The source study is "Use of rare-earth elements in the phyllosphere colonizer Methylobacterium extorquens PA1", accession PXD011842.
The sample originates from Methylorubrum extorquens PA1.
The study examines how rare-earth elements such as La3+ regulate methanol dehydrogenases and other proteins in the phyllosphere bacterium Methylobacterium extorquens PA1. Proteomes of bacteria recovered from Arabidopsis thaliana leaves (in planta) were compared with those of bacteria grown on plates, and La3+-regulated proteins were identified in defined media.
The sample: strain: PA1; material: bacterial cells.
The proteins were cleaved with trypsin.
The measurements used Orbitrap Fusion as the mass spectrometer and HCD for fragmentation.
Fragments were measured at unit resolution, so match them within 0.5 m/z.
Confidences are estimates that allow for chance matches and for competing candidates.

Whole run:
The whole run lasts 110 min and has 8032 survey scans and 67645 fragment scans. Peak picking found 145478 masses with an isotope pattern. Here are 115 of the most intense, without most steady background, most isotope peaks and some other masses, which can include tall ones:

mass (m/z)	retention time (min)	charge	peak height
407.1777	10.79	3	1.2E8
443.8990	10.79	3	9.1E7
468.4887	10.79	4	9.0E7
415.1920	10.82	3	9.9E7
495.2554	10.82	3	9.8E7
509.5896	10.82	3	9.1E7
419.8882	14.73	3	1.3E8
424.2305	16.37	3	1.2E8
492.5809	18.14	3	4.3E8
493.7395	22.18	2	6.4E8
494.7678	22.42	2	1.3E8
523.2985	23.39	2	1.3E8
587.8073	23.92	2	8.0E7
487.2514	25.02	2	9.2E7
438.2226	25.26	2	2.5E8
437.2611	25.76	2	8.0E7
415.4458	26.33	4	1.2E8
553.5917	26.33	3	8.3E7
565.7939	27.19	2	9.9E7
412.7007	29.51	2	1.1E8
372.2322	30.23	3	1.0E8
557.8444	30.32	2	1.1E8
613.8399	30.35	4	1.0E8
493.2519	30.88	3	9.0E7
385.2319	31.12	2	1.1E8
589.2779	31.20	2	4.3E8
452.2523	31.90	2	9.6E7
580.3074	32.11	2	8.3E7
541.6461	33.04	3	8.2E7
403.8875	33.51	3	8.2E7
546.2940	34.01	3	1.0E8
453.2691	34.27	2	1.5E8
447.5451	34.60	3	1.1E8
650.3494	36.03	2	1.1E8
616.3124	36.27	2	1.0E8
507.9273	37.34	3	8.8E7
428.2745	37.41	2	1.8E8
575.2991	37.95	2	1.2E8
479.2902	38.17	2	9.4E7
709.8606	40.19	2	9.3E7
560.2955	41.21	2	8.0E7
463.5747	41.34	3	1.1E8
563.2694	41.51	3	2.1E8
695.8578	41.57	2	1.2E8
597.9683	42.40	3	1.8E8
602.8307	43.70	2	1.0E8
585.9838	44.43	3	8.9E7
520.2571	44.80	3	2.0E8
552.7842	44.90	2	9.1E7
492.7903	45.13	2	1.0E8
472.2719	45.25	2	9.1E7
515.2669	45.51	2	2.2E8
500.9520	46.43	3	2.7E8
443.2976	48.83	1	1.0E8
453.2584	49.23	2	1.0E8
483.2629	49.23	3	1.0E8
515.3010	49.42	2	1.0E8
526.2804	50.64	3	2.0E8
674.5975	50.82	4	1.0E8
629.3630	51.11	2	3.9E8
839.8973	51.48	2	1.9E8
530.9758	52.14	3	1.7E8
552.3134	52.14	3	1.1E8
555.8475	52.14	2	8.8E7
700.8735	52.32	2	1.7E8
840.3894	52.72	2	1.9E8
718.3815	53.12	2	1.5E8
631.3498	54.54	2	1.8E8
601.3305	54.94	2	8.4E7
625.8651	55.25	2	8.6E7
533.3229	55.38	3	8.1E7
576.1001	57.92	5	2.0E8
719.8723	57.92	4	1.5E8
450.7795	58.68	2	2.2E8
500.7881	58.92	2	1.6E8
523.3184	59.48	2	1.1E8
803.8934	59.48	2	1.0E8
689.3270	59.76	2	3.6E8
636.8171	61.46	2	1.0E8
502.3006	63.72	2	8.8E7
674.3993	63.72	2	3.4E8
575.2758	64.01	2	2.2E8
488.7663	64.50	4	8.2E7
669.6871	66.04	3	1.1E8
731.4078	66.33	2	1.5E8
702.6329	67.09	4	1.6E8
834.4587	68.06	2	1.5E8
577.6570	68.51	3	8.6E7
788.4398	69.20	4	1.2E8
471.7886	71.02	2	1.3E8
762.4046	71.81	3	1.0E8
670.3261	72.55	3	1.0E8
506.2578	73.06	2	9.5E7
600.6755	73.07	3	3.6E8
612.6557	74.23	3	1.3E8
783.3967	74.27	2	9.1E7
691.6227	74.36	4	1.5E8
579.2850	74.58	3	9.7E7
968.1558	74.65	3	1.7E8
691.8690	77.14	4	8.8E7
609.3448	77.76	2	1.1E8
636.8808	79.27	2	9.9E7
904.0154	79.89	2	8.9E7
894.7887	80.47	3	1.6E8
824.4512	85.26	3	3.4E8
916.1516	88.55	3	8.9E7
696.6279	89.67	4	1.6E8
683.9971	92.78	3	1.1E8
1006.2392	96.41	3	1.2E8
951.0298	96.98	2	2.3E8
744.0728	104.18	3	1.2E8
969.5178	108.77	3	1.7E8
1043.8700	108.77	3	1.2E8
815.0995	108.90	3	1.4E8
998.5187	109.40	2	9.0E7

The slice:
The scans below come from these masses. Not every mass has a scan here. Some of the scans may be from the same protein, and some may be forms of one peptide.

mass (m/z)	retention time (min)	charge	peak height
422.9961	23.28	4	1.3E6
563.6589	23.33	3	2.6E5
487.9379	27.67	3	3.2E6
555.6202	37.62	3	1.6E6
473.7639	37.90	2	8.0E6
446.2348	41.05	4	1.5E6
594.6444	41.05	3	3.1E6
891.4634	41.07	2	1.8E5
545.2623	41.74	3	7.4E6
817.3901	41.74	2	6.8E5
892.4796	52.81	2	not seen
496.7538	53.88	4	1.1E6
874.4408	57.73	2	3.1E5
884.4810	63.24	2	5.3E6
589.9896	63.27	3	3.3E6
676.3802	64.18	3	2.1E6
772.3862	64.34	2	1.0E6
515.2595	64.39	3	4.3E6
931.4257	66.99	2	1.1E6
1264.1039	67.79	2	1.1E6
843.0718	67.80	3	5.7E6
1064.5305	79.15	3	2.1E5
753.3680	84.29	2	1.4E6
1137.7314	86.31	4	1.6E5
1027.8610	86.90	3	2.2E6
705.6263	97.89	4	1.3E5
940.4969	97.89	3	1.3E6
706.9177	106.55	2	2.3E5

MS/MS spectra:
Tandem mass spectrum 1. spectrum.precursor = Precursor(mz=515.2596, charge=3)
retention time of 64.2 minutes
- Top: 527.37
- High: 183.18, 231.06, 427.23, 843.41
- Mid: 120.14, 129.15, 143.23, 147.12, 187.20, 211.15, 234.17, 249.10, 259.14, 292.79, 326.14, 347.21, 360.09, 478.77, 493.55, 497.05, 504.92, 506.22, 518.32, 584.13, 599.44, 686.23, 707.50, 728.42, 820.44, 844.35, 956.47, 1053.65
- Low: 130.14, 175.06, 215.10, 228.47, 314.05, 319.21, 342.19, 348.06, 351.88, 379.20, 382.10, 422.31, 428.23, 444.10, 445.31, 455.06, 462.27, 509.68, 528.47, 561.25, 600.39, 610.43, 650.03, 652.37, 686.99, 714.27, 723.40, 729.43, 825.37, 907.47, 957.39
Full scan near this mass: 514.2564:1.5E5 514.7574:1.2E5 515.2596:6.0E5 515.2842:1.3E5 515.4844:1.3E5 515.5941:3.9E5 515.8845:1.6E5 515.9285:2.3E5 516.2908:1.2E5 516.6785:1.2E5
Peak identities:
147.12	y1+
234.17	y2+
347.21	y3+
462.27	y4+
728.42	y6+
843.41	y7+
422.31	y7++
956.47	y8+
478.77	y8++
1053.65	y9+
527.37	y9++
584.13	y10++
129.15	y1-H2O+
825.37	y7-H2O+
259.14	b2-H2O+
249.10	a2+
120.14	Imm-F
729.43	y6+ isotope
844.35	y7+ isotope
957.39	y8+ isotope
Candidate: EFTLPLDEHDLSK
Estimated confidence: 0.99
Source protein: Glutamate synthase subunit beta (KEC54_18005, A0AAX3WBY2, Methylorubrum extorquens)

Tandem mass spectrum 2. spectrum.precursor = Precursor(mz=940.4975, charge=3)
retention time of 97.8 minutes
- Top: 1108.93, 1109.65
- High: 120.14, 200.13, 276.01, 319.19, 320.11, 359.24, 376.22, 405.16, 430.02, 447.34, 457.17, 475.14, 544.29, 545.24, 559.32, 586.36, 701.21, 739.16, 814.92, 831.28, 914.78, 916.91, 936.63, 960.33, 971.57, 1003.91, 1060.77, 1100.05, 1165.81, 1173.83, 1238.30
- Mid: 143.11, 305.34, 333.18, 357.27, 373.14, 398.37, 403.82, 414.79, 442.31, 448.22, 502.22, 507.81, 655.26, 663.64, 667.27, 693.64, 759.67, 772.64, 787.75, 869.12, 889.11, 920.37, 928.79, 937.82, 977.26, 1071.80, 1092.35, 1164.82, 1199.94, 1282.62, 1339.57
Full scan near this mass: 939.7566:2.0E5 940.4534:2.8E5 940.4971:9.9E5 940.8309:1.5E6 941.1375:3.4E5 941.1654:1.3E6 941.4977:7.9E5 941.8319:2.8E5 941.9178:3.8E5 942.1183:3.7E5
Peak identities:
376.22	y3+
447.34	y4+
544.29	y5+
971.57	y9+
831.28	y15++
1003.91	y19++
1108.93	y21++
1339.57	y26++
143.11	b2+
200.13	b3+
475.14	b6+
739.16	b16++
359.24	y3-NH3+
655.26	y6-NH3+
457.17	b6-H2O+
319.19	a4+
916.91	y17++ or y27+++
120.14	Imm-F
Candidate: AAGFGAEPLSSGNFIGSWVSLVQPATKK
Estimated confidence: 0.99
Source protein: Carbonic anhydrase (BK022_14205, A0A1S1P8B6, Methylorubrum extorquens)

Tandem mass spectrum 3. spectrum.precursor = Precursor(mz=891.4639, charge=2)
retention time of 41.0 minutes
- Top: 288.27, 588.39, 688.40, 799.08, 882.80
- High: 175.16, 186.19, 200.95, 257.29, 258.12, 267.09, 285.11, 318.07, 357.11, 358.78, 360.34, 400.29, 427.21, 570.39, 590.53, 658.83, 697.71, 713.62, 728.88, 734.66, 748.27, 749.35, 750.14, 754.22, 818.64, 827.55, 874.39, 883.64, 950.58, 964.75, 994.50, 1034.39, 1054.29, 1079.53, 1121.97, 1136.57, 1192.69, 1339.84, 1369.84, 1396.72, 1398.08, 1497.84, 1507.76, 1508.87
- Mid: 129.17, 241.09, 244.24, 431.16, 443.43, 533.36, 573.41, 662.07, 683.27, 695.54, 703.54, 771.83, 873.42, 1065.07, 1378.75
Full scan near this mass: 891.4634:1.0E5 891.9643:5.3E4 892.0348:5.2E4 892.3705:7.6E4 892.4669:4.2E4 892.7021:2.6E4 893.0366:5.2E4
Peak identities:
688.40	y5+
950.58	y7+
1079.53	y8+
1192.69	y9+
1339.84	y10+
1396.72	y11+
1497.84	y12+
799.08	y13++
186.19	b2+
285.11	b3+
443.43	b5+
590.53	b6+
703.54	b7+
1378.75	b12+
1507.76	b13+
818.64	b14++
129.17	y1-H2O+
573.41	b6-NH3+
257.29	a3+
882.80	precursor-H2O++
1508.87	b13+ isotope
Candidate: GKVTGFLEFDRQEQK
Estimated confidence: 0.99
Source protein: Glutamate synthase subunit beta (KEC54_18005, A0AAX3WBY2, Methylorubrum extorquens)

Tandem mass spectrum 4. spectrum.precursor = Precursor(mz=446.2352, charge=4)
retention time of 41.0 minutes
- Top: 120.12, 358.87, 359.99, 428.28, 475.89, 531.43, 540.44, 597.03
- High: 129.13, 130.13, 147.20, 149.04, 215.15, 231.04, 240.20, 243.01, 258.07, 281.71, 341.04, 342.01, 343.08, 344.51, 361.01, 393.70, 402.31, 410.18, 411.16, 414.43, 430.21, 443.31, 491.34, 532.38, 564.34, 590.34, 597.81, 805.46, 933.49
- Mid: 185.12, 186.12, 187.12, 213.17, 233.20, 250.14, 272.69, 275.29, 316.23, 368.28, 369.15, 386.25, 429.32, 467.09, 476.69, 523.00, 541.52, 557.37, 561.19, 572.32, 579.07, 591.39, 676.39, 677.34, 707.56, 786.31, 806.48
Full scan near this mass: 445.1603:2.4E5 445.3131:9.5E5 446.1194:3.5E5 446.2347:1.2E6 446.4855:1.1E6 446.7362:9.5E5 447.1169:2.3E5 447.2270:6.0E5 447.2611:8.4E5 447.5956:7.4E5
Peak identities:
147.20	y1+
275.29	y2+
402.31	y6++
475.89	y7++
540.44	y8++
597.03	y9++
386.25	b4+
443.31	b5+
590.34	b6+
129.13	y1-H2O+
368.28	b4-H2O+
572.32	b6-H2O+
120.12	Imm-F
591.39	b6+ isotope
Candidate: GKVTGFLEFDRQEQK
Estimated confidence: 0.99
Source protein: Glutamate synthase subunit beta (KEC54_18005, A0AAX3WBY2, Methylorubrum extorquens)

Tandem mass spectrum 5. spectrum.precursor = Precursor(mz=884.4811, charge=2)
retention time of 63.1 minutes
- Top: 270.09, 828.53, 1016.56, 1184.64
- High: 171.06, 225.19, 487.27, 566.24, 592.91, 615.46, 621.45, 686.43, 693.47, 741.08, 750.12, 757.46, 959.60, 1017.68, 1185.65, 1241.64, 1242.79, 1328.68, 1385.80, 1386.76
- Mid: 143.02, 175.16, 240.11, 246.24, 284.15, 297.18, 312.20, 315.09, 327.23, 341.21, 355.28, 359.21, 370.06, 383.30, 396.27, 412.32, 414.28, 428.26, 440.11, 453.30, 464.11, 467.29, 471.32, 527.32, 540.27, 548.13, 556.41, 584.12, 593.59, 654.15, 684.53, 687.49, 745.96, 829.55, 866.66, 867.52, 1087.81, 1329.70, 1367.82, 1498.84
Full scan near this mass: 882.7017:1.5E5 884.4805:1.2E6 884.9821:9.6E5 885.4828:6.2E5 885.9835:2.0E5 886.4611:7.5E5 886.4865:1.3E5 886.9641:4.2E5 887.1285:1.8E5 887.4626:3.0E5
Peak identities:
175.16	y1+
246.24	y2+
359.21	y3+
487.27	y4+
615.46	y5+
686.43	y6+
757.46	y7+
828.53	y8+
959.60	y9+
1016.56	y10+
1184.64	y12+
592.91	y12++
1241.64	y13+
621.45	y13++
1328.68	y14+
1385.80	y15+
693.47	y15++
1498.84	y16+
750.12	y16++
171.06	b2+
270.09	b3+
383.30	b4+
527.32	b6+
341.21	y3-H2O+
1367.82	y15-H2O+
684.53	y15-H2O++
741.08	y16-H2O++
566.24	b7-H2O+
143.02	a2+
355.28	a4+
412.32	a5+
556.41	a7+
687.49	y6+ isotope
829.55	y8+ isotope
1017.68	y10+ isotope
1185.65	y12+ isotope
1242.79	y13+ isotope
1329.70	y14+ isotope
1386.76	y15+ isotope
Candidate: VAVIGSGPAGMAAAQQLAR
Estimated confidence: 0.99
Source protein: Glutamate synthase subunit beta (KEC54_18005, A0AAX3WBY2, Methylorubrum extorquens)

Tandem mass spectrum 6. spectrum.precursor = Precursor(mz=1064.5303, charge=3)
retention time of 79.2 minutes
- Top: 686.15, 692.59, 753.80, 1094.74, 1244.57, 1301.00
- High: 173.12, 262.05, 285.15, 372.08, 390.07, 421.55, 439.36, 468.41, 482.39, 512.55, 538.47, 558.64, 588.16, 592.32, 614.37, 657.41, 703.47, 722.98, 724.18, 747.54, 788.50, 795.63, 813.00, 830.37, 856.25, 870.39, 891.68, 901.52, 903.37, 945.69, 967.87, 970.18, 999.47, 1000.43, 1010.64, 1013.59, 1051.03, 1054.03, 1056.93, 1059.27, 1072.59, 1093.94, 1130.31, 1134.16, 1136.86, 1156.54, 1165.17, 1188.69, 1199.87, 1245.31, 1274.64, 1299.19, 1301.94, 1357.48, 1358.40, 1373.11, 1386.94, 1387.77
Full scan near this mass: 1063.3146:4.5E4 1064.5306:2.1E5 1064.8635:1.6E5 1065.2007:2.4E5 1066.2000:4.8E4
Peak identities:
262.05	y3+
592.32	y6+
1299.19	y26++
901.52	b16++
1093.94	b20++
1165.17	b22++
1244.57	b24++
1301.00	b25++
1357.48	b26++
Candidate: IRNPNTGEFESVVSRDGQSLAASALIGC[Carbamidomethyl]TAA
Estimated confidence: 0.90
Source protein: Carbonic anhydrase (BK022_14205, A0A1S1P8B6, Methylorubrum extorquens)

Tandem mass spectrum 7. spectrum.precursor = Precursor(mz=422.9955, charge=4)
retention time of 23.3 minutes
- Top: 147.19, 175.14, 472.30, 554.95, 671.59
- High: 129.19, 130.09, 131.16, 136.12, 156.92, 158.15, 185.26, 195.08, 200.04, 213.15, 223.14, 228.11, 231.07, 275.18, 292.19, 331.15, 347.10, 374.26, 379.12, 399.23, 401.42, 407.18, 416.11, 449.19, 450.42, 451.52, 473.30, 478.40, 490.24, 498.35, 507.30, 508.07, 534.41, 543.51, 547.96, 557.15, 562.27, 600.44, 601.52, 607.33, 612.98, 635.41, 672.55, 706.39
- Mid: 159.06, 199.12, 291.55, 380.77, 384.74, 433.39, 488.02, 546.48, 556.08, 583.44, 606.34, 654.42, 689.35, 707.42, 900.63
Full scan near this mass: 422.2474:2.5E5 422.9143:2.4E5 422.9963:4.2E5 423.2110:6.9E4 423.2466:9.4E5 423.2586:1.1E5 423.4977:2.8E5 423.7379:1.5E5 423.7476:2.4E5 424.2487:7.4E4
Peak identities:
147.19	y1+
374.26	y4+
534.41	y5+
635.41	y6+
706.39	y7+
900.63	y9+
507.30	y10++
557.15	y11++
606.34	y12++
228.11	b2+
478.40	b4+
129.19	y1-H2O+
689.35	y7-NH3+
707.42	y7+ isotope
Candidate: VKHIVVLGHATC[Carbamidomethyl]GGIK
Estimated confidence: 0.99
Source protein: Carbonic anhydrase (BK022_14205, A0A1S1P8B6, Methylorubrum extorquens)

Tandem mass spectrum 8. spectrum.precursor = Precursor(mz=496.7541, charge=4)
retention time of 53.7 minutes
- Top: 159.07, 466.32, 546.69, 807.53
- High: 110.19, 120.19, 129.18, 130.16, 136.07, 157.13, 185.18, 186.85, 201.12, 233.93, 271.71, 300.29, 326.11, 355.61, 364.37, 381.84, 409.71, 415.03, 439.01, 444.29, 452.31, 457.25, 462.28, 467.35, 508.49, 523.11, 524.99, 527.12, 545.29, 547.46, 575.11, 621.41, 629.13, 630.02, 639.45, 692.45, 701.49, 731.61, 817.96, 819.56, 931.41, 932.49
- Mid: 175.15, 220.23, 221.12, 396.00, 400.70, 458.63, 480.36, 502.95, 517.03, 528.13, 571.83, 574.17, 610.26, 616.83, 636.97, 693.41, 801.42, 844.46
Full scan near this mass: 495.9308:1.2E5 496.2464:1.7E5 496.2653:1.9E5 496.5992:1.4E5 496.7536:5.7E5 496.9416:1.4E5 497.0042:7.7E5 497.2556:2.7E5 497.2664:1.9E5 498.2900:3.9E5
Peak identities:
462.28	y4+
300.29	y5++
527.12	y9++
409.71	b6++
931.41	b7+
466.32	b7++
629.13	b10++
819.56	b13++
546.69	b13+++
129.18	y1-H2O+
444.29	y4-H2O+
801.42	b6-NH3+
110.19	Imm-H
120.19	Imm-F
932.49	b7+ isotope
Candidate: HFREFTLPLDEHDLSK
Estimated confidence: 0.99
Source protein: Glutamate synthase subunit beta (KEC54_18005, A0AAX3WBY2, Methylorubrum extorquens)

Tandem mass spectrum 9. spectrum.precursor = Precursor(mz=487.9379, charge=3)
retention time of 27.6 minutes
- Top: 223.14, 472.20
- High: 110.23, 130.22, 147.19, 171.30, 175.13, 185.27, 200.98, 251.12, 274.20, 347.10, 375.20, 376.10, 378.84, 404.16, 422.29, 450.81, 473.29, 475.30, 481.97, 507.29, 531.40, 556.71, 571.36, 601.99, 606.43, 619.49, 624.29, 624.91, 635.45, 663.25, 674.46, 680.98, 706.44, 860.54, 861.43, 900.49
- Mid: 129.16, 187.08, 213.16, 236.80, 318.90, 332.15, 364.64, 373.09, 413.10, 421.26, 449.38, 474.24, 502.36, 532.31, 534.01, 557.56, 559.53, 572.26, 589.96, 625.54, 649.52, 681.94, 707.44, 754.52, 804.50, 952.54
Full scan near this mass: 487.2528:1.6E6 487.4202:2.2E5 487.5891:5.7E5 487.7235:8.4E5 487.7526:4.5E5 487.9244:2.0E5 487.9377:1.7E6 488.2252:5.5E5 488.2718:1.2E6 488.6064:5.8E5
Compared with scan 7, this peptide measures about 227.16 Da lighter. Recurring here: scan 7's y1+, y6+, y7+, y9+, y10++ and y12++. Shifted by that mass: that scan's b4+ to 251.12 (b2+ here).
Peak identities:
147.19	y1+
635.45	y6+
706.44	y7+
422.29	y8++
900.49	y9+
450.81	y9++
507.29	y10++
606.43	y12++
663.25	y13++
251.12	b2+
449.38	b4+
619.49	b6+
378.84	b7++
601.99	b12++
129.16	y1-H2O+
649.52	b13-H2O++
223.14	a2+
110.23	Imm-H
707.44	y7+ isotope
Candidate: HIVVLGHATC[Carbamidomethyl]GGIK
Estimated confidence: 0.99
Source protein: Carbonic anhydrase (BK022_14205, A0A1S1P8B6, Methylorubrum extorquens)

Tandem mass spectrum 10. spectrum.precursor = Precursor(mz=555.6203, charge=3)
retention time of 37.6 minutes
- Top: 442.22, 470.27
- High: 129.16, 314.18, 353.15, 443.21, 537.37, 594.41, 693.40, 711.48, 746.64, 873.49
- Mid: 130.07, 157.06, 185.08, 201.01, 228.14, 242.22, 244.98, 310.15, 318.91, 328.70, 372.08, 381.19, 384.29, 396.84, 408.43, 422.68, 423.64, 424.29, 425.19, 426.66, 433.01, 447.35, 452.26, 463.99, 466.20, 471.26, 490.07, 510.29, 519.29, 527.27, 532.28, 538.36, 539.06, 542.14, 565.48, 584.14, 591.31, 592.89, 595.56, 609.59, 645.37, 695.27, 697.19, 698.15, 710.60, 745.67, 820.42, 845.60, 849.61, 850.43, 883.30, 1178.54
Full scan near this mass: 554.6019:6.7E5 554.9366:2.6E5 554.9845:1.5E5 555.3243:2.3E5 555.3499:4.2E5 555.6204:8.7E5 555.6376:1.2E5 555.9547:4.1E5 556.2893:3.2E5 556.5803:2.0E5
Peak identities:
310.15	y2+
447.35	y3+
594.41	y4+
693.40	y5+
396.84	y6++
849.61	y7+
490.07	y8++
1178.54	y10+
228.14	b2+
873.49	b8+
129.16	y1-H2O+
710.60	y12-H2O++
470.27	b4-NH3+
527.27	b10-H2O++
471.26	b4-NH3+ isotope
595.56	y4+ isotope
Candidate: VKQMEAEGVVFHYK
Estimated confidence: 0.99
Source protein: Glutamate synthase subunit beta (KEC54_18005, A0AAX3WBY2, Methylorubrum extorquens)

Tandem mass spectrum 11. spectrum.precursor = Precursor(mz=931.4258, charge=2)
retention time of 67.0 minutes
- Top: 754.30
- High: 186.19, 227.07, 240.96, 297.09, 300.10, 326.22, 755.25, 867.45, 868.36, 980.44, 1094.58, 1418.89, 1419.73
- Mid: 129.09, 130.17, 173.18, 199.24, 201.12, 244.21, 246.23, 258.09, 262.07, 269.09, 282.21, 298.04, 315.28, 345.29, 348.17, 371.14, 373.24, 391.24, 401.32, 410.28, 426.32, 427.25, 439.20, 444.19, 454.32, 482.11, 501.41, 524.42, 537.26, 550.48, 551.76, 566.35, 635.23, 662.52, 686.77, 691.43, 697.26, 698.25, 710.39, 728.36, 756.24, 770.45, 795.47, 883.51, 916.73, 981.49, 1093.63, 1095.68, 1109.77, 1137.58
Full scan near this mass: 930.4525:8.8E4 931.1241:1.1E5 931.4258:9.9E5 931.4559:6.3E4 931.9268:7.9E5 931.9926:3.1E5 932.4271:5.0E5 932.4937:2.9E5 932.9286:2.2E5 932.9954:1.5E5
Peak identities:
262.07	y2+
537.26	y4+
697.26	y5+
754.30	y6+
867.45	y7+
980.44	y8+
1093.63	y9+
1418.89	y12+
315.28	b3+
444.19	b4+
244.21	y2-H2O+
297.09	b3-H2O+
426.32	b4-H2O+
427.25	b4-NH3+
524.42	b5-NH3+
1137.58	a11+
755.25	y6+ isotope
981.49	y8+ isotope
1419.73	y12+ isotope
Candidate: EGQEPEVLLIGC[Carbamidomethyl]C[Carbamidomethyl]DSR
Estimated confidence: 0.99
Source protein: Carbonic anhydrase (BK022_14205, A0A1S1P8B6, Methylorubrum extorquens)

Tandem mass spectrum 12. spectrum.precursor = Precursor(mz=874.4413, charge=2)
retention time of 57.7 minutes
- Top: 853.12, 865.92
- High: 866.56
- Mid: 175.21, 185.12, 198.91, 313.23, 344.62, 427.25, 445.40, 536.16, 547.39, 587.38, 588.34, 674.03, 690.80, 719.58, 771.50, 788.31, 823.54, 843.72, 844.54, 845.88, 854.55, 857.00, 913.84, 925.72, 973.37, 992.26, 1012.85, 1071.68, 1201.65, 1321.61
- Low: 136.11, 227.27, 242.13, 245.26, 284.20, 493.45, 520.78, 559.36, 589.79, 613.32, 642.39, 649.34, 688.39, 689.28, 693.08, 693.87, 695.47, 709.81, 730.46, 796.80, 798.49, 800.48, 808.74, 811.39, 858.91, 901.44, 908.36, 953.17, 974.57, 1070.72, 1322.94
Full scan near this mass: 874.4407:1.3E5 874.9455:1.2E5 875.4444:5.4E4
Peak identities:
175.21	y1+
547.39	y5+
823.54	y7+
1321.61	y12+
313.23	b2+
427.25	b3+
1201.65	b10+
245.26	y2-NH3+
865.92	precursor-H2O++
Candidate: [Carbamyl]-IRNPNTGEFESVVSR
Estimated confidence: 0.85
Source protein: Carbonic anhydrase (BK022_14205, A0A1S1P8B6, Methylorubrum extorquens)

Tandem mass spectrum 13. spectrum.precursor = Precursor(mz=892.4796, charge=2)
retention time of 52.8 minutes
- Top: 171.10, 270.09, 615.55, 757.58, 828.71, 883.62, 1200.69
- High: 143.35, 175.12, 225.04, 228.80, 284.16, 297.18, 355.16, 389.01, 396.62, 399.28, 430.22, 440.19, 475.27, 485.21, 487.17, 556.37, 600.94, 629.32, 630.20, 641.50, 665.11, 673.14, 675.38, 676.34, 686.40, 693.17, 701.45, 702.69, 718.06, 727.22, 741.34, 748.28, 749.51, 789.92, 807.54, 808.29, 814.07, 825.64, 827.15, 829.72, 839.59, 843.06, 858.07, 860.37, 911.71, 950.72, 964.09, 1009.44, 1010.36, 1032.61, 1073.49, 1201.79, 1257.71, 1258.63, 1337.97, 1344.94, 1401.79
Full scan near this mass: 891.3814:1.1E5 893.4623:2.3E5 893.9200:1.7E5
Against scan 5, the neutral mass is about 16.00 Da heavier. Recurring here: scan 5's b2+, b3+, y1+, y4+, y5+, y6+, y7+ and y8+. Shifted by that mass, divided by the ion's charge: that scan's y10+ to 1032.61, y12+ to 1200.69, y12++ to 600.94, y13+ to 1257.71, y13++ to 629.32.
Peak identities:
175.12	y1+
487.17	y4+
615.55	y5+
686.40	y6+
757.58	y7+
828.71	y8+
1032.61	y10+
1200.69	y12+
600.94	y12++
1257.71	y13+
629.32	y13++
1344.94	y14+
673.14	y14++
1401.79	y15+
701.45	y15++
807.54	y17++
843.06	y18++
171.10	b2+
270.09	b3+
440.19	b5+
143.35	a2+
556.37	a7+
883.62	precursor-H2O++
829.72	y8+ isotope
1201.79	y12+ isotope
Candidate: VAVIGSGPAGM[Oxidation]AAAQQLAR
Estimated confidence: 0.99
Source protein: Glutamate synthase subunit beta (KEC54_18005, A0AAX3WBY2, Methylorubrum extorquens)

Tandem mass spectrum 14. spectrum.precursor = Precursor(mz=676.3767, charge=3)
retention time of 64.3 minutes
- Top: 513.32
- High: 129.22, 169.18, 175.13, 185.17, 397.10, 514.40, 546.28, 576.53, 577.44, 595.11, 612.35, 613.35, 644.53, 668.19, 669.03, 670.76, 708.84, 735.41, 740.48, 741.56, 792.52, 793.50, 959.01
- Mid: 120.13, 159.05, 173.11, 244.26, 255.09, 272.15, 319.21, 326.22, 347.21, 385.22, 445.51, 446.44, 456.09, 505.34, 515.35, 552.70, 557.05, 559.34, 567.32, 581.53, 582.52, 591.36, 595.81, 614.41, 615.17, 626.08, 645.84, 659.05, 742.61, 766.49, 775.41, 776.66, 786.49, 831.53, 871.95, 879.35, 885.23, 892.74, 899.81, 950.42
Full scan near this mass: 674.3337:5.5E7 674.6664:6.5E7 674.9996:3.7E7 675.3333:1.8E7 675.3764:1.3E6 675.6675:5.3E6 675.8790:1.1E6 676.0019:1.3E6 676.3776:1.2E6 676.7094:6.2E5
Peak identities:
175.13	y1+
272.15	y2+
385.22	y3+
513.32	y5+
612.35	y6+
740.48	y7+
668.19	y13++
576.53	y17+++
347.21	b6++
792.52	b7+
559.34	b10++
595.11	b11++
644.53	b12++
708.84	b13++
786.49	b15++
775.41	b7-NH3+
514.40	y5+ isotope
Candidate: WLAGHQVPVEAVQVGAIPR
Estimated confidence: 0.99
Source protein: IucA/IucC family protein (Mchl_4056, B7KZS5, Methylorubrum extorquens)

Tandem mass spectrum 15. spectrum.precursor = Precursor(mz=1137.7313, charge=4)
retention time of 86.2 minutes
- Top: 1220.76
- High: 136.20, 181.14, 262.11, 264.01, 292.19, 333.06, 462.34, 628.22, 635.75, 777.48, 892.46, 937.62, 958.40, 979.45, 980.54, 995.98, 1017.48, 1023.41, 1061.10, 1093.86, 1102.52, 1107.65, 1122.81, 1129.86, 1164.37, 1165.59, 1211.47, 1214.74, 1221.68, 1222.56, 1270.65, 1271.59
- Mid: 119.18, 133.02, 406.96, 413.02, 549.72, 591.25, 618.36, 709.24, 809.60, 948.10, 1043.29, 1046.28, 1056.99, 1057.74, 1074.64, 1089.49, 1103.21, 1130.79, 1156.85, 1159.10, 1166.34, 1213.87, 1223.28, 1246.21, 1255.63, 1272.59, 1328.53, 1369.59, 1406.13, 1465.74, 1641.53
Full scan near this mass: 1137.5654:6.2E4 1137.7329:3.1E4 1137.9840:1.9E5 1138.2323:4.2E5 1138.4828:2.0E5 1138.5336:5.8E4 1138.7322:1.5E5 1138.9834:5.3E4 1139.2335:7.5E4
Peak identities:
262.11	y2+
462.34	y4+
591.25	y5+
777.48	y6+
892.46	y7+
979.45	y8+
1107.65	y9+
1270.65	y10+
1369.59	y11+
1271.59	y32+++
292.19	b2+
1093.86	b28+++
1406.13	b35+++
1089.49	y9-H2O+
1465.74	y12-NH3+
136.20	Imm-Y
980.54	y8+ isotope
Candidate: C[Carbamidomethyl]MDC[Carbamidomethyl]GIPFC[Carbamidomethyl]HGPTGC[Carbamidomethyl]PVHNQIPDWNDLVYQSDWEEASR
Estimated confidence: 0.90
Source protein: Glutamate synthase subunit beta (KEC54_18005, A0AAX3WBY2, Methylorubrum extorquens)

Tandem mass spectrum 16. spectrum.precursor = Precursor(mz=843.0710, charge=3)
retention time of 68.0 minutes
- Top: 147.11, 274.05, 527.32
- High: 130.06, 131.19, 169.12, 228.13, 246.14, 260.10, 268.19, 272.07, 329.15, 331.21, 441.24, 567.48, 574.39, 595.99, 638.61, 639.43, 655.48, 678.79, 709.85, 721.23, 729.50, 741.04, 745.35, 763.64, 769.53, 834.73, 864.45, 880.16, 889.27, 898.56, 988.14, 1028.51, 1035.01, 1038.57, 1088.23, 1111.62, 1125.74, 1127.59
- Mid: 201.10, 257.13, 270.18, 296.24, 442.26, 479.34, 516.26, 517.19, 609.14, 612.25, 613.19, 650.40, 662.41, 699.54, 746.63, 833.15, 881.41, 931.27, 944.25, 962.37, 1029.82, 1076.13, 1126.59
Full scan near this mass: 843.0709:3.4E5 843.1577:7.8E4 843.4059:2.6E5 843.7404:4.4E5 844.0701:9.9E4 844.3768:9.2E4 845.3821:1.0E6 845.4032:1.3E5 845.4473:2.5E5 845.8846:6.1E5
Peak identities:
147.11	y1+
260.10	y2+
331.21	y3+
527.32	y5+
655.48	y6+
769.53	y7+
898.56	y8+
1125.74	y10+
1127.59	y20++
274.05	b2+
1028.51	b9+
880.16	b15++
130.06	y1-NH3+
246.14	a2+
1126.59	y10+ isotope
Candidate: IC[Carbamidomethyl]PAPC[Carbamidomethyl]EEAC[Carbamidomethyl]TLNLENQPVAIK
Estimated confidence: 0.99
Source protein: Glutamate synthase subunit beta (KEC54_18005, A0AAX3WBY2, Methylorubrum extorquens)

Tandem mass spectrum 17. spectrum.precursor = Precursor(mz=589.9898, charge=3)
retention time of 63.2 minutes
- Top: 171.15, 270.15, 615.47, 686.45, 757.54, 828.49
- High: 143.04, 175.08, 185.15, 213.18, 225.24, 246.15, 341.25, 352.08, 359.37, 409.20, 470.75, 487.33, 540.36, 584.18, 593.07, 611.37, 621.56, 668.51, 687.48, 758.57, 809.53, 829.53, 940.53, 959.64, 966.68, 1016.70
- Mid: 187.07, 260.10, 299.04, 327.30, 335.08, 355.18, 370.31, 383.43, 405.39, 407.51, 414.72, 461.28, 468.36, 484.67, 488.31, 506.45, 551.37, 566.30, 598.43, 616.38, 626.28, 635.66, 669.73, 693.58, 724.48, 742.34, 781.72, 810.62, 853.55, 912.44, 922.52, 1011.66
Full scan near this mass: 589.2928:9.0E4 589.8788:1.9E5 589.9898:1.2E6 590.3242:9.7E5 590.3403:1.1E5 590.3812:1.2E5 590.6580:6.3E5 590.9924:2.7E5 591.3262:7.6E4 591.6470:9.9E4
Same neutral mass as scan 5, at another charge and at about the same time. Shared peaks include that scan's y6+, y7+, y8+, y9+, y10+, y12++, y13++ and y15++.
Peak identities:
175.08	y1+
246.15	y2+
359.37	y3+
487.33	y4+
615.47	y5+
686.45	y6+
757.54	y7+
828.49	y8+
959.64	y9+
1016.70	y10+
593.07	y12++
621.56	y13++
693.58	y15++
171.15	b2+
270.15	b3+
383.43	b4+
809.53	b10+
405.39	b10++
940.53	b11+
470.75	b11++
1011.66	b12+
506.45	b12++
922.52	b11-H2O+
143.04	a2+
341.25	y3-H2O+ or b8++
488.31	y4+ isotope
616.38	y5+ isotope
687.48	y6+ isotope
758.57	y7+ isotope
810.62	b10+ isotope
829.53	y8+ isotope
Candidate: VAVIGSGPAGMAAAQQLAR
Estimated confidence: 0.99
Source protein: Glutamate synthase subunit beta (KEC54_18005, A0AAX3WBY2, Methylorubrum extorquens)

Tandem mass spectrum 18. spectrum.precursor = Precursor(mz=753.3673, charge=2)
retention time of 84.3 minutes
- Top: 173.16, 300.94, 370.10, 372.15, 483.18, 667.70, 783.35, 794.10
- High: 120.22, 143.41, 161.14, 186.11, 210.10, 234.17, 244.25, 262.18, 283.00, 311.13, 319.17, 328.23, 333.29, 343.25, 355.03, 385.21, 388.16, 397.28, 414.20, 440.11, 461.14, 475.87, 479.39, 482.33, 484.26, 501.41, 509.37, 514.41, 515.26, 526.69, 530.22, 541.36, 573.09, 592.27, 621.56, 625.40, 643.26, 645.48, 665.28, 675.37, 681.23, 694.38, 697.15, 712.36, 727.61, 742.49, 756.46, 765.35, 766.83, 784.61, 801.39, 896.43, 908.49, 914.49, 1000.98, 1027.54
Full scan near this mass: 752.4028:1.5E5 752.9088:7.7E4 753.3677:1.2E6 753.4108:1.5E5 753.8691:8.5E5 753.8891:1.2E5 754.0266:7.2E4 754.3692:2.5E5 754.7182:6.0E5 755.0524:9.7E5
Peak identities:
161.14	y2+
262.18	y3+
592.27	y6+
173.16	b2+
388.16	b4+
501.41	b5+
643.26	b7+
801.39	b9+
914.49	b10+
1027.54	b11+
244.25	y3-H2O+
712.36	b8-H2O+
783.35	b9-H2O+
896.43	b10-H2O+
Candidate: DGQSLAASALIGC[Carbamidomethyl]TAA
Estimated confidence: 0.99
Source protein: Carbonic anhydrase (BK022_14205, A0A1S1P8B6, Methylorubrum extorquens)

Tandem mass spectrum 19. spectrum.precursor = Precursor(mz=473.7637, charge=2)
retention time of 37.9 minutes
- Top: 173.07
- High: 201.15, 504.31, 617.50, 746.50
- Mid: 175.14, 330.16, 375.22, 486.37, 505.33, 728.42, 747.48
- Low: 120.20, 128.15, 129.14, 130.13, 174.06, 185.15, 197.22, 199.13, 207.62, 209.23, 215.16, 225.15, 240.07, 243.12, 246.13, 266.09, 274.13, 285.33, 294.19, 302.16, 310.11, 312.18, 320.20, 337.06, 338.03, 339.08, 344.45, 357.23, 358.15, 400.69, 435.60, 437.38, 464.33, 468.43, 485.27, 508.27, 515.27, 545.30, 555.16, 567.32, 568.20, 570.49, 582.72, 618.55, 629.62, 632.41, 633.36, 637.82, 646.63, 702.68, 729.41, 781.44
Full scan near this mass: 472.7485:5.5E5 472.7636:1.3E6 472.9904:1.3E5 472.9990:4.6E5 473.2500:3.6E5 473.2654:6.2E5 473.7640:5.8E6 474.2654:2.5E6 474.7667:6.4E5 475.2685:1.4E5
Peak identities:
175.14	y1+
274.13	y2+
375.22	y3+
504.31	y4+
617.50	y5+
746.50	y6+
201.15	b2+
330.16	b3+
357.23	y3-H2O+
486.37	y4-H2O+
728.42	y6-H2O+
173.07	a2+
505.33	y4+ isotope
618.55	y5+ isotope
747.48	y6+ isotope
Candidate: SIEIETVR
Estimated confidence: 0.99
Source protein: Uncharacterized protein (KEC54_19255, A0AAX3WB22, Methylorubrum extorquens)

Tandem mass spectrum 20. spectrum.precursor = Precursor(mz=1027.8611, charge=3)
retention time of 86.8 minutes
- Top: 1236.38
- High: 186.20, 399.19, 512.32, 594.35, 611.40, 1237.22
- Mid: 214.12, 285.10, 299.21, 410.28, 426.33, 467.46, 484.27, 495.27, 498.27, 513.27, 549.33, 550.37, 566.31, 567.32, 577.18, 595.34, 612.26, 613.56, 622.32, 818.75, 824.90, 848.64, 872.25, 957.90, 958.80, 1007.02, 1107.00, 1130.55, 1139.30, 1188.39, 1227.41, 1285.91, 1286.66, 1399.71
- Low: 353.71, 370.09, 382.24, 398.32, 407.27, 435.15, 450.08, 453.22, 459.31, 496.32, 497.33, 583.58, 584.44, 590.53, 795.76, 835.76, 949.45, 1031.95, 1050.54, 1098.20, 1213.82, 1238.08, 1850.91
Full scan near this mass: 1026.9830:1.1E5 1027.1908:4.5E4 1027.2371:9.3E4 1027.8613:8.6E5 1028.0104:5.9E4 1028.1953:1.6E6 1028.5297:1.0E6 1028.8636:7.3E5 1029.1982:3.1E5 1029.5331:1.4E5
Peak identities:
459.31	y4+
453.22	y8++
1139.30	y22++
1236.38	y24++
1285.91	y25++
1399.71	y27++
214.12	b2+
285.10	b3+
399.19	b4+
512.32	b5+
611.40	b6+
382.24	b4-NH3+
495.27	b5-NH3+
594.35	b6-NH3+
186.20	a2+
484.27	a5+
1227.41	b24++ or y24-H2O++
496.32	b5-NH3+ isotope
513.27	b5+ isotope
595.34	b6-NH3+ isotope
612.26	b6+ isotope
Candidate: NVANIVPPSQPDGAYHGTSSAIEFAVQALK
Estimated confidence: 0.90
Source protein: Carbonic anhydrase (BK022_14205, A0A1S1P8B6, Methylorubrum extorquens)

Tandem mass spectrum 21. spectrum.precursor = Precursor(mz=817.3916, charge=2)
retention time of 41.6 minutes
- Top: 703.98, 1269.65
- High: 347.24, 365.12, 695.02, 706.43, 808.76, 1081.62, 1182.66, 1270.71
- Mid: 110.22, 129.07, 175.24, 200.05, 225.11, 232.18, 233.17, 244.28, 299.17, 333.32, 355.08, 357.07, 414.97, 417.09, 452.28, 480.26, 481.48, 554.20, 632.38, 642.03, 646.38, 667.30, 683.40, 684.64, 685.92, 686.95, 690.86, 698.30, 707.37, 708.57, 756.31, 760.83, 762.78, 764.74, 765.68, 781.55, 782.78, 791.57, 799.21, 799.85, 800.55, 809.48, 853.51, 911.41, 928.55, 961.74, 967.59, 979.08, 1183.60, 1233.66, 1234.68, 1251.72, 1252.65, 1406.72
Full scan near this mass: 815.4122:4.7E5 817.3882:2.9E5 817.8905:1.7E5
Peak identities:
175.24	y1+
232.18	y2+
333.32	y3+
480.26	y4+
706.43	y6+
853.51	y7+
967.59	y8+
1081.62	y9+
1182.66	y10+
1269.65	y11+
1406.72	y12+
703.98	y12++
760.83	y13++
365.12	b3+
452.28	b4+
667.30	b6+
781.55	b7+
928.55	b8+
1251.72	y11-H2O+
1252.65	y11-NH3+
695.02	y12-H2O++
347.24	b3-H2O+
911.41	b8-NH3+
808.76	precursor-H2O++
110.22	Imm-H
707.37	y6+ isotope
1183.60	y10+ isotope
1270.71	y11+ isotope
Candidate: NLHSTNNFPEFTGR
Estimated confidence: 0.99
Source protein: Glutamate synthase subunit beta (KEC54_18005, A0AAX3WBY2, Methylorubrum extorquens)

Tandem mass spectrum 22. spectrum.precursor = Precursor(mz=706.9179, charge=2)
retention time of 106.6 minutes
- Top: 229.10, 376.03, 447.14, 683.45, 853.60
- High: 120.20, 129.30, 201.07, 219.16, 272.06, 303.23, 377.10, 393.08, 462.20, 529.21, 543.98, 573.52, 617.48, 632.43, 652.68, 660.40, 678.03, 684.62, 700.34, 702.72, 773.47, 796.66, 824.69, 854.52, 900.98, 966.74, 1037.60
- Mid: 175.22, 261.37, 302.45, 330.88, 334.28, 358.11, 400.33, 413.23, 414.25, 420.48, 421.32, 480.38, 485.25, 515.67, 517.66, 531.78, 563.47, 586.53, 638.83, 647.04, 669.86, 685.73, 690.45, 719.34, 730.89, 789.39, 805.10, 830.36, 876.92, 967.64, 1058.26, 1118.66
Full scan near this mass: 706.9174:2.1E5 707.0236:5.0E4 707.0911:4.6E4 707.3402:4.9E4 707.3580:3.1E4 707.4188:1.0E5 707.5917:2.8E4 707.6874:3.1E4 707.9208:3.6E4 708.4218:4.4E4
Peak identities:
175.22	y1+
303.23	y3+
586.53	y6+
683.45	y7+
796.66	y8+
853.60	y9+
966.74	y10+
1037.60	y11+
229.10	b2+
376.03	b3+
447.14	b4+
617.48	b6+
358.11	b3-H2O+
201.07	a2+
120.20	Imm-F
377.10	b3+ isotope
684.62	y7+ isotope
854.52	y9+ isotope
967.64	y10+ isotope
Candidate: DLFAIGLPALVGAR
Estimated confidence: 0.99
Source protein: Uncharacterized protein (Q9FA39, Methylorubrum extorquens)

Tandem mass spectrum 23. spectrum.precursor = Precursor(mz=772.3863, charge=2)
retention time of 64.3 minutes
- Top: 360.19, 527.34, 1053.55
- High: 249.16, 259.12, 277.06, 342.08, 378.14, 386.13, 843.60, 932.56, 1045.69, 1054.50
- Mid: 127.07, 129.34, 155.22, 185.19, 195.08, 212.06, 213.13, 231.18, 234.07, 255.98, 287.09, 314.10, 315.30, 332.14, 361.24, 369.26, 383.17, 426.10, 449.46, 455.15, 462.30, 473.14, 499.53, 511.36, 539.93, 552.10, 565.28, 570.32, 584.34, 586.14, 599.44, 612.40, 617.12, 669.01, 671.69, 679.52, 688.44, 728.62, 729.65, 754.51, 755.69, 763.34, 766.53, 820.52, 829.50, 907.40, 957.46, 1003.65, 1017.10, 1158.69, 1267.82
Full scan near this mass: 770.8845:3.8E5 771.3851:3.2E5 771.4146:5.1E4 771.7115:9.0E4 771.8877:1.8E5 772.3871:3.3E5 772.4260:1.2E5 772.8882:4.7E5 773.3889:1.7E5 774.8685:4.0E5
Same neutral mass as scan 1, in a different charge state and at about the same time. Shared peaks include scan 1's y2+, y4+, y6+, y7+, y9+ and y9++.
Peak identities:
234.07	y2+
462.30	y4+
599.44	y5+
728.62	y6+
843.60	y7+
1053.55	y9+
527.34	y9++
1267.82	y11+
277.06	b2+
378.14	b3+
129.34	y1-H2O+
259.12	b2-H2O+
360.19	b3-H2O+
570.32	b5-H2O+
249.16	a2+
361.24	b3-H2O+ isotope
729.65	y6+ isotope
1054.50	y9+ isotope
Candidate: EFTLPLDEHDLSK
Estimated confidence: 0.99
Source protein: Glutamate synthase subunit beta (KEC54_18005, A0AAX3WBY2, Methylorubrum extorquens)

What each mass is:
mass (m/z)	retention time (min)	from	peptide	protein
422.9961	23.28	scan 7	VKHIVVLGHATC[Carbamidomethyl]GGIK	Carbonic anhydrase (A0A1S1P8B6)
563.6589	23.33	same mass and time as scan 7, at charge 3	VKHIVVLGHATC[Carbamidomethyl]GGIK	Carbonic anhydrase (A0A1S1P8B6)
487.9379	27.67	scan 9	HIVVLGHATC[Carbamidomethyl]GGIK	Carbonic anhydrase (A0A1S1P8B6)
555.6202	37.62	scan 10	VKQMEAEGVVFHYK	Glutamate synthase subunit beta (A0AAX3WBY2)
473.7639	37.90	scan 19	SIEIETVR	Uncharacterized protein (A0AAX3WB22)
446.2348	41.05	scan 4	GKVTGFLEFDRQEQK	Glutamate synthase subunit beta (A0AAX3WBY2)
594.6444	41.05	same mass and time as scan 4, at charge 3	GKVTGFLEFDRQEQK	Glutamate synthase subunit beta (A0AAX3WBY2)
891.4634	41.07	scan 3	GKVTGFLEFDRQEQK	Glutamate synthase subunit beta (A0AAX3WBY2)
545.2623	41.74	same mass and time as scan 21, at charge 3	NLHSTNNFPEFTGR	Glutamate synthase subunit beta (A0AAX3WBY2)
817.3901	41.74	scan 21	NLHSTNNFPEFTGR	Glutamate synthase subunit beta (A0AAX3WBY2)
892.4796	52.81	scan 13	VAVIGSGPAGM[Oxidation]AAAQQLAR	Glutamate synthase subunit beta (A0AAX3WBY2)
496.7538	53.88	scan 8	HFREFTLPLDEHDLSK	Glutamate synthase subunit beta (A0AAX3WBY2)
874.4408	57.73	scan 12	[Carbamyl]-IRNPNTGEFESVVSR	Carbonic anhydrase (A0A1S1P8B6)
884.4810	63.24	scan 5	VAVIGSGPAGMAAAQQLAR	Glutamate synthase subunit beta (A0AAX3WBY2)
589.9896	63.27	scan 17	VAVIGSGPAGMAAAQQLAR	Glutamate synthase subunit beta (A0AAX3WBY2)
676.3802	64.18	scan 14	WLAGHQVPVEAVQVGAIPR	IucA/IucC family protein (B7KZS5)
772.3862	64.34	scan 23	EFTLPLDEHDLSK	Glutamate synthase subunit beta (A0AAX3WBY2)
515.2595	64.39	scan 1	EFTLPLDEHDLSK	Glutamate synthase subunit beta (A0AAX3WBY2)
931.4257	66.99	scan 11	EGQEPEVLLIGC[Carbamidomethyl]C[Carbamidomethyl]DSR	Carbonic anhydrase (A0A1S1P8B6)
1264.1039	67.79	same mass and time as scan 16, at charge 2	IC[Carbamidomethyl]PAPC[Carbamidomethyl]EEAC[Carbamidomethyl]TLNLENQPVAIK	Glutamate synthase subunit beta (A0AAX3WBY2)
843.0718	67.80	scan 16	IC[Carbamidomethyl]PAPC[Carbamidomethyl]EEAC[Carbamidomethyl]TLNLENQPVAIK	Glutamate synthase subunit beta (A0AAX3WBY2)
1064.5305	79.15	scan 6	IRNPNTGEFESVVSRDGQSLAASALIGC[Carbamidomethyl]TAA	Carbonic anhydrase (A0A1S1P8B6)
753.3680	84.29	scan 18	DGQSLAASALIGC[Carbamidomethyl]TAA	Carbonic anhydrase (A0A1S1P8B6)
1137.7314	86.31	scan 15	C[Carbamidomethyl]MDC[Carbamidomethyl]GIPFC[Carbamidomethyl]HGPTGC[Carbamidomethyl]PVHNQIPDWNDLVYQSDWEEASR	Glutamate synthase subunit beta (A0AAX3WBY2)
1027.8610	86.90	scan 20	NVANIVPPSQPDGAYHGTSSAIEFAVQALK	Carbonic anhydrase (A0A1S1P8B6)
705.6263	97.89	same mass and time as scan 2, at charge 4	AAGFGAEPLSSGNFIGSWVSLVQPATKK	Carbonic anhydrase (A0A1S1P8B6)
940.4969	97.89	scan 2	AAGFGAEPLSSGNFIGSWVSLVQPATKK	Carbonic anhydrase (A0A1S1P8B6)
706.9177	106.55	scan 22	DLFAIGLPALVGAR	Uncharacterized protein (Q9FA39)

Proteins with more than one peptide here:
- Scans 1, 3, 4, 5, 8, 10, 13, 15, 16, 17, 21 and 23: 8 peptides of Glutamate synthase subunit beta (KEC54_18005, A0AAX3WBY2, Methylorubrum extorquens). These scans cover residues 2-16, 26-41, 46-119, 148-166 and 202-215 of its 477 residues.
- Scans 2, 6, 7, 9, 11, 12, 18 and 20: 8 peptides of Carbonic anhydrase (BK022_14205, A0A1S1P8B6, Methylorubrum extorquens). These scans cover residues 31-46, 65-138 and 198-228 of its 228 residues.